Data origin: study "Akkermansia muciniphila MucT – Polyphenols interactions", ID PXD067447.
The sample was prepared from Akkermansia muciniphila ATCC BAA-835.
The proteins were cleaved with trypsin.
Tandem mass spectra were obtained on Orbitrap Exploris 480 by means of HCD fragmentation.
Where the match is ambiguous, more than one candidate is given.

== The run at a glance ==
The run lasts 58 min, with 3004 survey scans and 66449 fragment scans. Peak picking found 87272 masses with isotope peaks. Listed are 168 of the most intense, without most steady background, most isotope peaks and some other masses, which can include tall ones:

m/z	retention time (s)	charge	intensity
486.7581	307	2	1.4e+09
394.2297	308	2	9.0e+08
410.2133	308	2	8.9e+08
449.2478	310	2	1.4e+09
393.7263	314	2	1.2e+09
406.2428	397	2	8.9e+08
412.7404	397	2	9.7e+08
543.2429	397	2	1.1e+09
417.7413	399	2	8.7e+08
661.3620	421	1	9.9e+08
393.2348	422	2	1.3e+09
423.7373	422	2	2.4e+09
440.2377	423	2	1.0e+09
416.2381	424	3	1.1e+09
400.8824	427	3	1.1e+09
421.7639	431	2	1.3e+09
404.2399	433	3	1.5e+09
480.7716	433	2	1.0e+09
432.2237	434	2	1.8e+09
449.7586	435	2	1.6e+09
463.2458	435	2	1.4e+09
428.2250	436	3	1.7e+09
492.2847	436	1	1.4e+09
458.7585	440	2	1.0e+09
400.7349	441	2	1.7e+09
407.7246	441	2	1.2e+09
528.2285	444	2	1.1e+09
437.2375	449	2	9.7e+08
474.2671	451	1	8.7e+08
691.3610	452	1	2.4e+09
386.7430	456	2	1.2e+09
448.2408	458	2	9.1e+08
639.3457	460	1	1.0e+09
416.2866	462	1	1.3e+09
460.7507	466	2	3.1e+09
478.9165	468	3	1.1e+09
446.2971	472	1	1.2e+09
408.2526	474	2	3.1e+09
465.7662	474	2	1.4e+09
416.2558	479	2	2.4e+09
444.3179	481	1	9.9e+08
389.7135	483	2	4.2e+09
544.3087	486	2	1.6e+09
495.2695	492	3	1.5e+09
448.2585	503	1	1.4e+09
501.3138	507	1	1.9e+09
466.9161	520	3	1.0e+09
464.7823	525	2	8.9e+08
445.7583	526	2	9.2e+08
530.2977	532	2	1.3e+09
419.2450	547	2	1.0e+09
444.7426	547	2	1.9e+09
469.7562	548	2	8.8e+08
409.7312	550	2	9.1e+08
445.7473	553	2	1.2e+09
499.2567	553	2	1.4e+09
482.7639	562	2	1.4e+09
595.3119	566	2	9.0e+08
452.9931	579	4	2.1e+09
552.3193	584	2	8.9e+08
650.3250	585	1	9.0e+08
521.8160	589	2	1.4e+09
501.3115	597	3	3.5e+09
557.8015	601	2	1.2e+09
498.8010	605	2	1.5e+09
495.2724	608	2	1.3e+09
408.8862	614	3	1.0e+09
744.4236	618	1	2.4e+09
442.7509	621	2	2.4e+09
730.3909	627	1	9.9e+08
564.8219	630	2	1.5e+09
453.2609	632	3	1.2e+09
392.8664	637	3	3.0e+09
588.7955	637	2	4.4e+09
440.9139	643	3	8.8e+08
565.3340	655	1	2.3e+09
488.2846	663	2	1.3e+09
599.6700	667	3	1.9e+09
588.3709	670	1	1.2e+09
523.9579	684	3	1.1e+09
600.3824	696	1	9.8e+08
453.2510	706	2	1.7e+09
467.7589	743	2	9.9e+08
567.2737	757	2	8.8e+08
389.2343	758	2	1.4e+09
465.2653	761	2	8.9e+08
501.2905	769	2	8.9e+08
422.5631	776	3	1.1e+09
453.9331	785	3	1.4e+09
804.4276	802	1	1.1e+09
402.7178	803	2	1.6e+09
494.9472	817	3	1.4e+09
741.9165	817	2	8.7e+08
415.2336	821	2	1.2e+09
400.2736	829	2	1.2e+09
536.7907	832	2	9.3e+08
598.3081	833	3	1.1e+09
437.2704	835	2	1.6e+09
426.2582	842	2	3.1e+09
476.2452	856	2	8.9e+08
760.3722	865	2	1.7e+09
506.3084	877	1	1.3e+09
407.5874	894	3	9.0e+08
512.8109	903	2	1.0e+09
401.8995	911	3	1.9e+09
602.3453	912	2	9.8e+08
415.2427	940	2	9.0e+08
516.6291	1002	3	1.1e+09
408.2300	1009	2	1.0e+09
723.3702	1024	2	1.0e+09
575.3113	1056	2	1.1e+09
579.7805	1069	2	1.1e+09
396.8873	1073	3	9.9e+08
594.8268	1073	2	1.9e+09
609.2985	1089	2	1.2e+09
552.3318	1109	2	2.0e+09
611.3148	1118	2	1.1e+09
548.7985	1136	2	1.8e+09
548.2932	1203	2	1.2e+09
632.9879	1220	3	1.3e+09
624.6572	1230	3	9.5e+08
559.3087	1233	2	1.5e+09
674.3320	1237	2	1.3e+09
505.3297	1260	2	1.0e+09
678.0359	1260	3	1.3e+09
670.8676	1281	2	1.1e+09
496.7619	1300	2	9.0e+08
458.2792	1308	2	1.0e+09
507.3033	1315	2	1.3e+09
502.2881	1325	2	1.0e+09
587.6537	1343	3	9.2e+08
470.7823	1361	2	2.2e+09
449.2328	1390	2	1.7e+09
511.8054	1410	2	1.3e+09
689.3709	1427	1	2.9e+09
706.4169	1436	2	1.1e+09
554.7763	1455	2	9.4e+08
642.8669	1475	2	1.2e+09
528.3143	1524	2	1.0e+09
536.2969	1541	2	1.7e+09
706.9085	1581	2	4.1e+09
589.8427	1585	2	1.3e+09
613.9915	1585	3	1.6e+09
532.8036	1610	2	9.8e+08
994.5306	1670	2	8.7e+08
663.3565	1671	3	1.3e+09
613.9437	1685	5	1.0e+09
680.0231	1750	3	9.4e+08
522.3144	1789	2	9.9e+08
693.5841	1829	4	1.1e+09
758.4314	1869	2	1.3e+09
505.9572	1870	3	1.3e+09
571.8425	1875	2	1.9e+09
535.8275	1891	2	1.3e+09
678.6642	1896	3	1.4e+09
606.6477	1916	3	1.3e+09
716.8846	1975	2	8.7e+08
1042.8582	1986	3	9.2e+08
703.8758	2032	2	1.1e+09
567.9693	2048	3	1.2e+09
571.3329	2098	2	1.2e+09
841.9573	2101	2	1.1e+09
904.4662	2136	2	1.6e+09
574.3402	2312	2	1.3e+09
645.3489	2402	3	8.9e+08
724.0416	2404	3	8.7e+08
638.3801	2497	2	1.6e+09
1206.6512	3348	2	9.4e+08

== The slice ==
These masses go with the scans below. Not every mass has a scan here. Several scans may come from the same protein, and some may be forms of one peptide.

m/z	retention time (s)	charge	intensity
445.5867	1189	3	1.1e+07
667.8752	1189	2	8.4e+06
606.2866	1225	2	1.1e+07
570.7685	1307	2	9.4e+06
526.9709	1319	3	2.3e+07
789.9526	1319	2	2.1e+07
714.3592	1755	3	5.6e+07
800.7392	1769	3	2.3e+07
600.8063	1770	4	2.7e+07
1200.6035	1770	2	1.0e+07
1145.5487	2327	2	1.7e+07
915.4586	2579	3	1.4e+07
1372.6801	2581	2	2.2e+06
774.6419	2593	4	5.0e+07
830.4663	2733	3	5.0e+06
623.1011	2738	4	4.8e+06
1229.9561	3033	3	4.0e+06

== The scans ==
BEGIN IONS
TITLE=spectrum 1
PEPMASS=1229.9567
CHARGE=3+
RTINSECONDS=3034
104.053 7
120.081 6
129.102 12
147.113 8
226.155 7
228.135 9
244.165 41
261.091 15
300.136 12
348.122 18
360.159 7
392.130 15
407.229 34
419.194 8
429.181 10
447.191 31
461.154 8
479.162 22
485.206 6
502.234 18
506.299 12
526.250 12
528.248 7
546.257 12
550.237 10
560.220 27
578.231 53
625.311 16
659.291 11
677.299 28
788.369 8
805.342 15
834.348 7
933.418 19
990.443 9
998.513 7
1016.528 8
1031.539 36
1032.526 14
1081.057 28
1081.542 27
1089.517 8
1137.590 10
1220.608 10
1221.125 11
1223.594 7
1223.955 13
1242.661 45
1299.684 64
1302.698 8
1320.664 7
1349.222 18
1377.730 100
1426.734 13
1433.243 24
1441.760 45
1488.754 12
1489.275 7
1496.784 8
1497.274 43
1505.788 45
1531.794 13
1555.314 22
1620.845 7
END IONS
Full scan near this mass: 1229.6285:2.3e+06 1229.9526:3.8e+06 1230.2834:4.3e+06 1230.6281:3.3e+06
Fragment annotation: 147.11 [y1], 244.17 [y2], 407.23 [y3], 506.30 [y4], 1031.54 [y9], 1302.70 [y12], 1016.53 [y18^2], 1081.06 [y19^2], 1137.59 [y20^2], 1242.66 [y22^2], 1299.68 [y23^2], 1349.22 [y24^2], 1377.73 [y25^2], 1441.76 [y26^2], 1505.79 [y27^2], 1555.31 [y28^2], 1620.85 [y29^2], 447.19 [b4], 578.23 [b5], 677.30 [b6], 933.42 [b8], 990.44 [b9], 1089.52 [b10], 129.10 [y1-H2O], 226.16 [y2-H2O], 1433.24 [y26-NH3^2], 1496.78 [y27-H2O^2], 1497.27 [y27-NH3^2], 300.14 [b3-H2O], 429.18 [b4-H2O], 560.22 [b5-H2O], 659.29 [b6-H2O], 419.19 [a4], 550.24 [a5], 1223.96 [p-NH3^3], 228.14 [int VQ], 261.09 [int ME], 348.12 [int SME], 360.16 [int EMV], 392.13 [int MEM], 479.16 [int SMEM], 526.25 [int PEVAE], 104.05 [Imm-M]
Proposed sequence: VSMEMVQQGVNPLIEEEMARLGTIPEVAEVYPK picked at isotope +1 (0.99)
Protein: Phosphate acyltransferase (plsX, B2UMF9)

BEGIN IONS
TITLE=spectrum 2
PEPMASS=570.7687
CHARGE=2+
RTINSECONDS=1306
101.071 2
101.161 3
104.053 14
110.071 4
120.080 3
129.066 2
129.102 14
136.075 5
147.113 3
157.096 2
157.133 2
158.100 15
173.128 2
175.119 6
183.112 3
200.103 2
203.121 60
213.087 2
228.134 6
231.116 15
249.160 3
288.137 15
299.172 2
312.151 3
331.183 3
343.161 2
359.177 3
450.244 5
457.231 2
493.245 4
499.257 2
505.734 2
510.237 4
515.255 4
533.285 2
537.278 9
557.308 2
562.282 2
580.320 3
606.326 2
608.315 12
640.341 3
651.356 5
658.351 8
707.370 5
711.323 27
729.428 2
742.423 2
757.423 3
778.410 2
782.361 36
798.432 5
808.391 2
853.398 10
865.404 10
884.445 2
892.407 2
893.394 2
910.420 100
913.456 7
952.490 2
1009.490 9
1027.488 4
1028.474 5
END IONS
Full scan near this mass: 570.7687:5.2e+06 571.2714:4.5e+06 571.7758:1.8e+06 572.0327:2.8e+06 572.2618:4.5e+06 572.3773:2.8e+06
Fragment annotation: 175.12 [y1], 450.24 [y4], 537.28 [y5], 608.32 [y6], 711.32 [y7], 782.36 [y8], 853.40 [y9], 910.42 [y10], 1009.49 [y11], 231.12 [b2], 288.14 [b3], 359.18 [b4], 892.41 [y10-H2O], 893.39 [y10-NH3], 203.12 [a2], 101.07 [int GA-CO], 129.07 [int GA], 129.10 [int VG-CO], 157.10 [int VG], 200.10 [int GAA], 228.13 [int VGA], 299.17 [int VGAA], 104.05 [Imm-M], 120.08 [Imm-F]
Proposed sequence: MVGAACASGAFR (0.99)
Protein: Phosphate acyltransferase (plsX, B2UMF9)
Apparently also in the isolation window: SLRAETVSSATLTNMK/3 at m/z 570.30, with 147.11 [y1], 493.25 [y4], 557.31 [b5], 606.33 [y5], 658.35 [b6], 757.42 [b7], 778.41 [y7]

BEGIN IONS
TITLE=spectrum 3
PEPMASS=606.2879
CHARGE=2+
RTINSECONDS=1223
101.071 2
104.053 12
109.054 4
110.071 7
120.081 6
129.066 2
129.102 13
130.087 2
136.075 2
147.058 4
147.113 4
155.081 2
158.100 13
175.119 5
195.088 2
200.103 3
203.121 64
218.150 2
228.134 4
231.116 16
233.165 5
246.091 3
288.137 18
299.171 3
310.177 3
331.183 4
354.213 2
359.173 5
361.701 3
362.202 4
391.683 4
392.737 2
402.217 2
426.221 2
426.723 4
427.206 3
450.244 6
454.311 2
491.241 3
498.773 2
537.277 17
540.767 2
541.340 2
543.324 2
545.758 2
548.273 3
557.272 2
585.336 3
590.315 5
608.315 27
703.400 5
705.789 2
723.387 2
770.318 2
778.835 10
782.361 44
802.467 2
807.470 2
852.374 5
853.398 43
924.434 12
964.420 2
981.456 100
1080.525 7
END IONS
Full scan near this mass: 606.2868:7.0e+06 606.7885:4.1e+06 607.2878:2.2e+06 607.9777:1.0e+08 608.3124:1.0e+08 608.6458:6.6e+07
Relative to scan 2, this peptide measures about 71.04 Da heavier. Shared peaks include scan 2's b2, b3, b4, y1, y4, y5 and y6. Moved by the same mass: scan 2's y7 to 782.36, y8 to 853.40, y9 to 924.43, y10 to 981.46, y11 to 1080.53.
Fragment annotation: 175.12 [y1], 450.24 [y4], 537.28 [y5], 608.32 [y6], 782.36 [y7], 391.68 [y7^2], 853.40 [y8], 427.21 [y8^2], 924.43 [y9], 981.46 [y10], 1080.53 [y11], 540.77 [y11^2], 231.12 [b2], 288.14 [b3], 359.17 [b4], 203.12 [a2], 101.07 [int GA-CO], 129.07 [int GA], 200.10 [int GAA], 228.13 [int VGA], 246.09 [int AC(pam)], 299.17 [int VGAA], 104.05 [Imm-M], 120.08 [Imm-F]
Proposed sequence: MVGAAC(pam)ASGAFR (0.90)
Protein: Phosphate acyltransferase (plsX, B2UMF9)

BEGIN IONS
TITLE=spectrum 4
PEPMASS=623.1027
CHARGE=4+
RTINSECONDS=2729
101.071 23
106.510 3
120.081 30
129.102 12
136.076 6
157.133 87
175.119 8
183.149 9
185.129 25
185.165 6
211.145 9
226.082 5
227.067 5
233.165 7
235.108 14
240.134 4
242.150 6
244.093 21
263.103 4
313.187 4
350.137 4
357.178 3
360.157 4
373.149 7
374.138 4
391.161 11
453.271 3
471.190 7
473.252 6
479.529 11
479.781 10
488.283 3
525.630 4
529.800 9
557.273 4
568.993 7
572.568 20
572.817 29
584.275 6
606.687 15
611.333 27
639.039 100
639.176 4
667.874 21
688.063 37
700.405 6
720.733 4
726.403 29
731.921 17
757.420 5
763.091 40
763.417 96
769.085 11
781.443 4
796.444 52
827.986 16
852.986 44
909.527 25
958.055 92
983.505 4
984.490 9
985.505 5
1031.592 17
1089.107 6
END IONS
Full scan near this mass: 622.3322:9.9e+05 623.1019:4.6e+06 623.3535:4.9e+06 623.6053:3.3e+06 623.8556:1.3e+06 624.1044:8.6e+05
Fragment annotation: 175.12 [y1], 529.80 [y9^2], 611.33 [y10^2], 667.87 [y11^2], 731.92 [y12^2], 488.28 [y12^3], 796.44 [y13^2], 852.99 [y14^2], 568.99 [y14^3], 909.53 [y15^2], 606.69 [y15^3], 958.06 [y16^2], 639.04 [y16^3], 1031.59 [y17^2], 688.06 [y17^3], 1089.11 [y18^2], 726.40 [y18^3], 769.09 [y19^3], 185.13 [b2], 313.19 [b3], 557.27 [b5-H2O], 157.13 [a2], 183.15 [int PL-CO], 211.15 [int PL], 235.11 [int DF-CO], 242.15 [int LQ], 244.09 [int QD], 263.10 [int DF], 357.18 [int LQD], 360.16 [int DFP], 391.16 [int QDF], 453.27 [int PLIE], 101.07 [Imm-Q], 120.08 [Imm-F], 136.08 [Imm-Y]
Proposed sequence: ALQDFPLIEKIYLVGREETVR (0.99)
Protein: Phosphate acyltransferase (plsX, B2UMF9)

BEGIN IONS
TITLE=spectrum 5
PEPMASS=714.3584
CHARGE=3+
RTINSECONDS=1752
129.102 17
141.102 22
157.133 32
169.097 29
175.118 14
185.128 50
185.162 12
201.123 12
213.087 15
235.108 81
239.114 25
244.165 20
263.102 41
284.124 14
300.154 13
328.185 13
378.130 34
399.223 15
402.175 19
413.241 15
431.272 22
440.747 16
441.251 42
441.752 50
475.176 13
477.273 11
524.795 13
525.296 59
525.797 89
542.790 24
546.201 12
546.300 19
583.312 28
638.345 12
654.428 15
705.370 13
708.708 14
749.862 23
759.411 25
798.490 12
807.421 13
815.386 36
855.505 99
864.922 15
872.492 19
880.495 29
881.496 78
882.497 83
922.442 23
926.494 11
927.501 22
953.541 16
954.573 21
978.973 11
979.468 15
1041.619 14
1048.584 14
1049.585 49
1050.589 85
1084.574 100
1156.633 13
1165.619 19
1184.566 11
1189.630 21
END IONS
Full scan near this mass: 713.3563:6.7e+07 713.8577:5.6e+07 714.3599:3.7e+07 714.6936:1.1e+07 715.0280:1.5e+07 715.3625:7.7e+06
Fragment annotation: 175.12 [y1], 431.27 [y4], 546.30 [y5], 759.41 [y7], 872.49 [y8], 1084.57 [y10], 542.79 [y10^2], 749.86 [y15^2], 815.39 [y16^2], 864.92 [y17^2], 922.44 [y18^2], 978.97 [y19^2], 185.13 [b2], 413.24 [b4], 157.13 [a2], 284.12 [int APD], 300.15 [int ALD], 328.19 [int LDV], 399.22 [int ALDV], 979.47 [y19^2 M+1]
Proposed sequence: IALDVMGGDNAPDINVDGAKR (0.99)
Protein: Phosphate acyltransferase (plsX, B2UMF9)
Apparently also in the isolation window: LSADSVGGSPLLGVR/2 at m/z 714.40, with 201.12 [b2], 654.43 [y6], 855.51 [y9], 954.57 [y10], 1156.63 [y12]

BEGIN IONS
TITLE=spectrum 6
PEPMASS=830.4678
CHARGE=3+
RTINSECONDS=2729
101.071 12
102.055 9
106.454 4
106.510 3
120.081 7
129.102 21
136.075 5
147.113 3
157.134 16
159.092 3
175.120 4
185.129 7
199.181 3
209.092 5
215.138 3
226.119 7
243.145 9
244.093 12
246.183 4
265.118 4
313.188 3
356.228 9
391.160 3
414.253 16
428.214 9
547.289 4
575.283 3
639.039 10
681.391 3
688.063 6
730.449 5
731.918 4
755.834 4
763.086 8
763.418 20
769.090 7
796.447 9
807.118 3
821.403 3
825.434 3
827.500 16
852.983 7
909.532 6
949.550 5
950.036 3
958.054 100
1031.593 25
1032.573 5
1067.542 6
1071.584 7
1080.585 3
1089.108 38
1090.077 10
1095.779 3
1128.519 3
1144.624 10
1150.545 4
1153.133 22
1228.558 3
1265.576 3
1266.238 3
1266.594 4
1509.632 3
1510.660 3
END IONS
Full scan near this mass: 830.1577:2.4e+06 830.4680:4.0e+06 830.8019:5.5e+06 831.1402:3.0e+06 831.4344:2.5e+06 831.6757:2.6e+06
Same neutral mass as scan 4, in a different charge state and at about the same time. The peaks in common include that scan's y12^2, y13^2, y14^2, y15^2, y16^2, y17^2, y18^2 and y19^3.
Fragment annotation: 175.12 [y1], 731.92 [y12^2], 796.45 [y13^2], 852.98 [y14^2], 909.53 [y15^2], 958.05 [y16^2], 1031.59 [y17^2], 1089.11 [y18^2], 1153.13 [y19^2], 769.09 [y19^3], 185.13 [b2], 313.19 [b3], 428.21 [b4], 575.28 [b5], 949.55 [y16-NH3^2], 1080.59 [y18-NH3^2], 1144.62 [y19-NH3^2], 157.13 [a2], 547.29 [a5], 244.09 [int QD], 391.16 [int QDF], 101.07 [Imm-Q], 102.06 [Imm-E], 120.08 [Imm-F], 136.08 [Imm-Y]
Proposed sequence: ALQDFPLIEKIYLVGREETVR (0.90)
Protein: Phosphate acyltransferase (plsX, B2UMF9)

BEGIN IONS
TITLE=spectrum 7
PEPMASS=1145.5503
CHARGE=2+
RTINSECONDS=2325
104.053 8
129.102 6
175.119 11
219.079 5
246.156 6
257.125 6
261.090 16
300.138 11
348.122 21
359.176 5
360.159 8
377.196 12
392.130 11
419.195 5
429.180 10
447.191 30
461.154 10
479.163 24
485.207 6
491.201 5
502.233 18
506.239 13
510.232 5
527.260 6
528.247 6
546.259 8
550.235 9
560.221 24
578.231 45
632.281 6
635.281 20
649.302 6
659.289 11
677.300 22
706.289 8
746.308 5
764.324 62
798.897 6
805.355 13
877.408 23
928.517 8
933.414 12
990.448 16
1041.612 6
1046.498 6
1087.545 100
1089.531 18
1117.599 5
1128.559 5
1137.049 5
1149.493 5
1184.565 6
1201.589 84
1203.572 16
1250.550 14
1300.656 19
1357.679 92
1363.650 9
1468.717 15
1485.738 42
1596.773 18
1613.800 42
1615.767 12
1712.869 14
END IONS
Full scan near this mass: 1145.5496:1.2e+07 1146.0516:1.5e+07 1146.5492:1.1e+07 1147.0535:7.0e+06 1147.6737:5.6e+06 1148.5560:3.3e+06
Fragment annotation: 175.12 [y1], 246.16 [y2], 377.20 [y3], 506.24 [y4], 635.28 [y5], 764.32 [y6], 877.41 [y7], 1087.55 [y9], 1201.59 [y10], 1300.66 [y11], 1357.68 [y12], 1485.74 [y13], 1613.80 [y14], 1712.87 [y15], 447.19 [b4], 578.23 [b5], 677.30 [b6], 805.36 [b7], 933.41 [b8], 746.31 [y6-H2O], 1184.57 [y10-NH3], 1468.72 [y13-NH3], 1596.77 [y14-NH3], 300.14 [b3-H2O], 429.18 [b4-H2O], 560.22 [b5-H2O], 659.29 [b6-H2O], 419.20 [a4], 550.24 [a5], 649.30 [a6], 219.08 [int SM], 257.13 [int QQ], 261.09 [int ME], 348.12 [int SME], 359.18 [int MVQ], 360.16 [int EMV], 392.13 [int MEM], 479.16 [int SMEM], 491.20 [int MEMV], 104.05 [Imm-M]
Proposed sequence: VSMEMVQQGVNPLIEEEMAR (0.99)
Protein: Phosphate acyltransferase (plsX, B2UMF9)

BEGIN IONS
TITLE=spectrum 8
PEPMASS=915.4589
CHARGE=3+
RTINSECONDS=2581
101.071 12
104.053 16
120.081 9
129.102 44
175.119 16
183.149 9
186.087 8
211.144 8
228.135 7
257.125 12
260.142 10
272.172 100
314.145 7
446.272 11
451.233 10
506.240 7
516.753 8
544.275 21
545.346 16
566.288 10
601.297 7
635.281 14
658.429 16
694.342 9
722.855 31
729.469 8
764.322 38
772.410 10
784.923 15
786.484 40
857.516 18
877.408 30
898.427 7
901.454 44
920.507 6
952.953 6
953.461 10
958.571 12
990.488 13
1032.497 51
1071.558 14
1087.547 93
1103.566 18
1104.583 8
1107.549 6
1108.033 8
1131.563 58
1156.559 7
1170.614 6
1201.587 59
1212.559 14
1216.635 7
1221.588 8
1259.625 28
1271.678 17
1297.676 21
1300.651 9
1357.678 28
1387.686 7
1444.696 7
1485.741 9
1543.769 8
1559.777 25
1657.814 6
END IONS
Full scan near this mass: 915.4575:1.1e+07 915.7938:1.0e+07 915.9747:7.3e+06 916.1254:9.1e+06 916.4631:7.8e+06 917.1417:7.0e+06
Relative to scan 7, the neutral mass is about 454.27 Da heavier. The peaks in common include scan 7's y5, y6, y7, y9, y10, y11, y12 and y13. Shifted by that mass: scan 7's b4 to 901.45 (b8 here), b5 to 1032.50 (b9 here), b6 to 1131.56 (b10 here), b7 to 1259.63 (b11 here), b8 to 1387.69 (b12 here).
Fragment annotation: 175.12 [y1], 506.24 [y4], 635.28 [y5], 764.32 [y6], 877.41 [y7], 990.49 [y8], 1087.55 [y9], 544.28 [y9^2], 1201.59 [y10], 601.30 [y10^2], 1300.65 [y11], 1357.68 [y12], 1485.74 [y13], 186.09 [b2], 772.41 [b7], 901.45 [b8], 451.23 [b8^2], 1032.50 [b9], 516.75 [b9^2], 1131.56 [b10], 566.29 [b10^2], 1259.63 [b11], 1387.69 [b12], 694.34 [b12^2], 1444.70 [b13], 722.86 [b13^2], 1543.77 [b14], 1657.81 [b15], 1103.57 [a10], 183.15 [int PL-CO], 211.14 [int PL], 228.14 [int VQ], 257.13 [int QQ], 314.15 [int QQG], 101.07 [Imm-Q], 104.05 [Imm-M]
Proposed sequence: NALRVSMEMVQQGVNPLIEEEMAR (0.99)
Protein: Phosphate acyltransferase (plsX, B2UMF9)
Apparently also in the isolation window: MKLDYVDIFYAHRHDPETPLEETAGALVTAVR/4 at m/z 915.22, with 260.14 [b2], 446.27 [y4], 658.43 [y6], 786.48 [y8], 857.52 [y9], 958.57 [y10]

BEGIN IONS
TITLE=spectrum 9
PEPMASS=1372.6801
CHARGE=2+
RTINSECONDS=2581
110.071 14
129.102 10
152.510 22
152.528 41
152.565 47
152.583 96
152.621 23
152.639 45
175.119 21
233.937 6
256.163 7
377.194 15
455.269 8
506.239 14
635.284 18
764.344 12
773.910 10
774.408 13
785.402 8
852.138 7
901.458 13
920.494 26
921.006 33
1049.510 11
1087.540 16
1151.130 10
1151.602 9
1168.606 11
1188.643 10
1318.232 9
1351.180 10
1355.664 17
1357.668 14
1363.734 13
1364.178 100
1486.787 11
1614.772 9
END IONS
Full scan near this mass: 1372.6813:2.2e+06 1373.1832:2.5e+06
Same neutral mass as scan 8, at another charge and at about the same time. The peaks in common include scan 8's b8, y1, y4, y5, y9 and y12.
Fragment annotation: 175.12 [y1], 377.19 [y3], 506.24 [y4], 635.28 [y5], 1087.54 [y9], 1357.67 [y12], 455.27 [b4], 901.46 [b8], 1364.18 [p-NH3^2]
Proposed sequence: NALRVSMEMVQQGVNPLIEEEMAR (0.90)
Protein: Phosphate acyltransferase (plsX, B2UMF9)

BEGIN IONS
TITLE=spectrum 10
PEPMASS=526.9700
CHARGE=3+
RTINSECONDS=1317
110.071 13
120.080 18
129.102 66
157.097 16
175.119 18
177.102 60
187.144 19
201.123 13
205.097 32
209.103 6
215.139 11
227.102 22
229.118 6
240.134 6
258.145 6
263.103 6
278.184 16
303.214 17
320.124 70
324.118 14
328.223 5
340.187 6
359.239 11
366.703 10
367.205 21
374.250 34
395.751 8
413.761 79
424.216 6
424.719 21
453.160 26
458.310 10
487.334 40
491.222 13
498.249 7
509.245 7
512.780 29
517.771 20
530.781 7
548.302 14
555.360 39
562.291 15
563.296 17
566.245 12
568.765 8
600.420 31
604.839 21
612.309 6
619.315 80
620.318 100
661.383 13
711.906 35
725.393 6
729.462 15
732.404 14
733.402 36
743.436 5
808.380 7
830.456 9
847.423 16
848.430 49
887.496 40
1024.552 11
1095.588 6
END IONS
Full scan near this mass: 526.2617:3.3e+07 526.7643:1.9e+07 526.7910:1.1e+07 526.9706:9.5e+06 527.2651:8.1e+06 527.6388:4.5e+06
Fragment annotation: 175.12 [y1], 359.24 [y3], 458.31 [y4], 278.18 [y5^2], 743.44 [y7], 887.50 [y9], 1095.59 [y11], 548.30 [y11^2], 604.84 [y12^2], 661.38 [y13^2], 711.91 [y14^2], 157.10 [b2], 258.15 [b3], 555.36 [b6], 1024.55 [b11], 512.78 [b11^2], 240.13 [b3-H2O], 129.10 [a2], 328.22 [int TII], 110.07 [Imm-H]
Proposed sequence: GVTIIAHGSSTPVAIR (0.99)
Protein: Phosphate acyltransferase (plsX, B2UMF9)

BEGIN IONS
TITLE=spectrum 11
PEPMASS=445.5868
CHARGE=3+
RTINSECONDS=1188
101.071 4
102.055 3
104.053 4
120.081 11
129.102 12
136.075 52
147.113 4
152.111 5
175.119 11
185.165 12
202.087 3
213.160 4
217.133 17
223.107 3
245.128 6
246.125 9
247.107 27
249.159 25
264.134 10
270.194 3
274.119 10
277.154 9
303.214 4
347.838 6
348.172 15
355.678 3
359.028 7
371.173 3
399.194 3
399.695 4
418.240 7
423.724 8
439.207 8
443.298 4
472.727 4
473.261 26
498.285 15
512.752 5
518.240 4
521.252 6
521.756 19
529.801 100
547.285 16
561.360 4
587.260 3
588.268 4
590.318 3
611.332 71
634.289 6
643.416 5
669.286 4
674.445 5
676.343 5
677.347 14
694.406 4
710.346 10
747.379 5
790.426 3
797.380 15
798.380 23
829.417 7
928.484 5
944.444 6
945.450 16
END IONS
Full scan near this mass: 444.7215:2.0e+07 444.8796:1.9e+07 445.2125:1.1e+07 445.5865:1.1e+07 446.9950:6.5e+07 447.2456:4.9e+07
Against scan 4, this peptide measures about 1154.64 Da lighter. The peaks in common include scan 4's y1, y9^2 and y10^2.
Fragment annotation: 175.12 [y1], 423.72 [y7^2], 473.26 [y8^2], 529.80 [y9^2], 611.33 [y10^2], 277.15 [b2], 829.42 [y7-NH3], 928.48 [y8-NH3], 249.16 [a2], 185.17 [int LV-CO], 213.16 [int LV], 102.06 [Imm-E], 136.08 [Imm-Y]
Proposed sequence: IYLVGREETVR (0.99)
Protein: Phosphate acyltransferase (plsX, B2UMF9)
Apparently also in the isolation window: QYPFSYEDRK/3 at m/z 444.88, with 147.11 [y1], 303.21 [y2], 418.24 [y3], 547.29 [y4], 710.35 [y5], 797.38 [y6], 944.44 [y7]

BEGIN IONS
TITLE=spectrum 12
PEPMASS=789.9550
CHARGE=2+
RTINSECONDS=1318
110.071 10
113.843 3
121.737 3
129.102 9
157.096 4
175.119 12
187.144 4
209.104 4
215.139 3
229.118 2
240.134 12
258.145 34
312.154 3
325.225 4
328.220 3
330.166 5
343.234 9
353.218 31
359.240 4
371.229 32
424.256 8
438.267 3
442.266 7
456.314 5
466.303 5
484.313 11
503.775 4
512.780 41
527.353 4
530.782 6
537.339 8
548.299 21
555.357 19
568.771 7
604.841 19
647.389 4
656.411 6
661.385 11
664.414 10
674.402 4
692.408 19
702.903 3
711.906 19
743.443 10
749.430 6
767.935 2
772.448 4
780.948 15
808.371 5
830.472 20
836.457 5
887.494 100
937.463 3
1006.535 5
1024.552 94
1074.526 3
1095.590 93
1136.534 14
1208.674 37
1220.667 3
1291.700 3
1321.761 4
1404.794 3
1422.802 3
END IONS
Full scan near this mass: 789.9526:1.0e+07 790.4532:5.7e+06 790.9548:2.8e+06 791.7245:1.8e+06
The same neutral mass as scan 10, in a different charge state and at about the same time. Recurring here: that scan's y3, y7, y9, y11, y11^2, y12^2, y13^2 and y14^2.
Fragment annotation: 175.12 [y1], 359.24 [y3], 656.41 [y6], 743.44 [y7], 830.47 [y8], 887.49 [y9], 1095.59 [y11], 548.30 [y11^2], 1208.67 [y12], 604.84 [y12^2], 1321.76 [y13], 661.39 [y13^2], 1422.80 [y14], 711.91 [y14^2], 157.10 [b2], 258.15 [b3], 371.23 [b4], 484.31 [b5], 692.41 [b7], 749.43 [b8], 836.46 [b9], 512.78 [b11^2], 1220.67 [b13], 1291.70 [b14], 1404.79 [b15], 702.90 [b15^2], 240.13 [b3-H2O], 353.22 [b4-H2O], 466.30 [b5-H2O], 537.34 [b6-H2O], 674.40 [b7-H2O], 1006.54 [b11-H2O], 503.78 [b11-H2O^2], 129.10 [a2], 343.23 [a4], 664.41 [a7], 780.95 [p-H2O^2], 187.14 [int TI-CO], 209.10 [int AH], 215.14 [int TI], 328.22 [int TII], 110.07 [Imm-H]
Proposed sequence: GVTIIAHGSSTPVAIR (0.99)
Protein: Phosphate acyltransferase (plsX, B2UMF9)

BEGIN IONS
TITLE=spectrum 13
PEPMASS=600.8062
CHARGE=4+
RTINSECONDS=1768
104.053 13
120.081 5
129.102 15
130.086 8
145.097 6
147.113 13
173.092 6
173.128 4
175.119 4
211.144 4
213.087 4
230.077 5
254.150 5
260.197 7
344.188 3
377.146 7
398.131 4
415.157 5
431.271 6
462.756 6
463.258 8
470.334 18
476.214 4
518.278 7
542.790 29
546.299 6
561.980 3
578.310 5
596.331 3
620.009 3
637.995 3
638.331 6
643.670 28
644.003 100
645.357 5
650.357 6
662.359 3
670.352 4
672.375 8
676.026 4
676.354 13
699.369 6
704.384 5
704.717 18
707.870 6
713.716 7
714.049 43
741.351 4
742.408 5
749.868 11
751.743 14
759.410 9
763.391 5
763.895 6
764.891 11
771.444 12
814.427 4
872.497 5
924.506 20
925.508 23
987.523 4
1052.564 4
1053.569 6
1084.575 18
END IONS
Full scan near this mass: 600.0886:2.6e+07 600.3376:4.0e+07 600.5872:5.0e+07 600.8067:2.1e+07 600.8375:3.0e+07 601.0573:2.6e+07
Compared with scan 5, this peptide measures about 259.14 Da heavier. The peaks in common include scan 5's y1, y4, y5, y7, y8, y10, y10^2 and y15^2. Shifted by that mass: scan 5's b4 to 672.38 (b6 here).
Fragment annotation: 175.12 [y1], 431.27 [y4], 546.30 [y5], 759.41 [y7], 872.50 [y8], 987.52 [y9], 1084.58 [y10], 542.79 [y10^2], 578.31 [y11^2], 749.87 [y15^2], 672.38 [b6], 771.44 [b7], 741.35 [y15-NH3^2], 230.08 [int GGD], 104.05 [Imm-M]
Proposed sequence: MKIALDVMGGDNAPDINVDGAKR (0.99)
Protein: Phosphate acyltransferase (plsX, B2UMF9)

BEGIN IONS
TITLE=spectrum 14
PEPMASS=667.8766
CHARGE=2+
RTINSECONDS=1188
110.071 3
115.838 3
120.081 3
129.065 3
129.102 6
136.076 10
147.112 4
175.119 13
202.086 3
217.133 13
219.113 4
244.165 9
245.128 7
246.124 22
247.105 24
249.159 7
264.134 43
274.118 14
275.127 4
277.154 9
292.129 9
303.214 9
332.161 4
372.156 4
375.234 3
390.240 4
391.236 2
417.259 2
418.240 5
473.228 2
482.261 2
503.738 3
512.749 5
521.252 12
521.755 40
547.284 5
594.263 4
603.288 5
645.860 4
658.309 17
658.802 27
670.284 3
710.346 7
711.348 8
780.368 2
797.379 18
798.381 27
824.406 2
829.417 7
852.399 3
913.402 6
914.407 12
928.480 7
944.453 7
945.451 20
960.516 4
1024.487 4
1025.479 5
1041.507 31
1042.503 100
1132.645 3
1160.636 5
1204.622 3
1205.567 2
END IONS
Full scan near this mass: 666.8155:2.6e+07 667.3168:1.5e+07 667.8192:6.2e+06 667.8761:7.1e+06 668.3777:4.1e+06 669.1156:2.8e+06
Fragment annotation: 175.12 [y1], 375.23 [y3], 277.15 [b2], 390.24 [b3], 960.52 [b8], 1160.64 [b10], 829.42 [y7-NH3], 928.48 [y8-NH3], 1204.62 [y10-NH3], 249.16 [a2], 136.08 [Imm-Y]
Proposed sequence: IYLVGREETVR (0.90)
Protein: Phosphate acyltransferase (plsX, B2UMF9)
Apparently also in the isolation window: QYPFSYEDRK/2 at m/z 666.82, with 147.11 [y1], 292.13 [b2], 303.21 [y2], 418.24 [y3], 547.28 [y4], 710.35 [y5], 797.38 [y6], 944.45 [y7], 1041.51 [y8]

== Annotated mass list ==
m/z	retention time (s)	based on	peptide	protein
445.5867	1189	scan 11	IYLVGREETVR	plsX
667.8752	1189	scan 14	IYLVGREETVR	plsX
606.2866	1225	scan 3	MVGAAC(pam)ASGAFR	plsX
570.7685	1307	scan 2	MVGAACASGAFR	plsX
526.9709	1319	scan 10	GVTIIAHGSSTPVAIR	plsX
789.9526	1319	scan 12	GVTIIAHGSSTPVAIR	plsX
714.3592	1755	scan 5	IALDVMGGDNAPDINVDGAKR	plsX
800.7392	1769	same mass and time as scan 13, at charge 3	MKIALDVMGGDNAPDINVDGAKR	plsX
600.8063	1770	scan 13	MKIALDVMGGDNAPDINVDGAKR	plsX
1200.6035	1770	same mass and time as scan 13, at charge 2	MKIALDVMGGDNAPDINVDGAKR	plsX
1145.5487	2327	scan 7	VSMEMVQQGVNPLIEEEMAR	plsX
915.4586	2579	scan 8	NALRVSMEMVQQGVNPLIEEEMAR	plsX
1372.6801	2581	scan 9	NALRVSMEMVQQGVNPLIEEEMAR	plsX
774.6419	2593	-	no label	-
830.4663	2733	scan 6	ALQDFPLIEKIYLVGREETVR	plsX
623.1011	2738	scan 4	ALQDFPLIEKIYLVGREETVR	plsX
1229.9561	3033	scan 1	VSMEMVQQGVNPLIEEEMARLGTIPEVAEVYPK picked at isotope +1	plsX

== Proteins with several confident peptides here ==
- Scans 1, 2, 3, 4, 5, 6, 7, 8, 9, 10, 11, 12, 13 and 14: 9 peptides of Phosphate acyltransferase (plsX, B2UMF9). These scans cover residues 1-44, 265-276 and 297-349 of its 349 residues.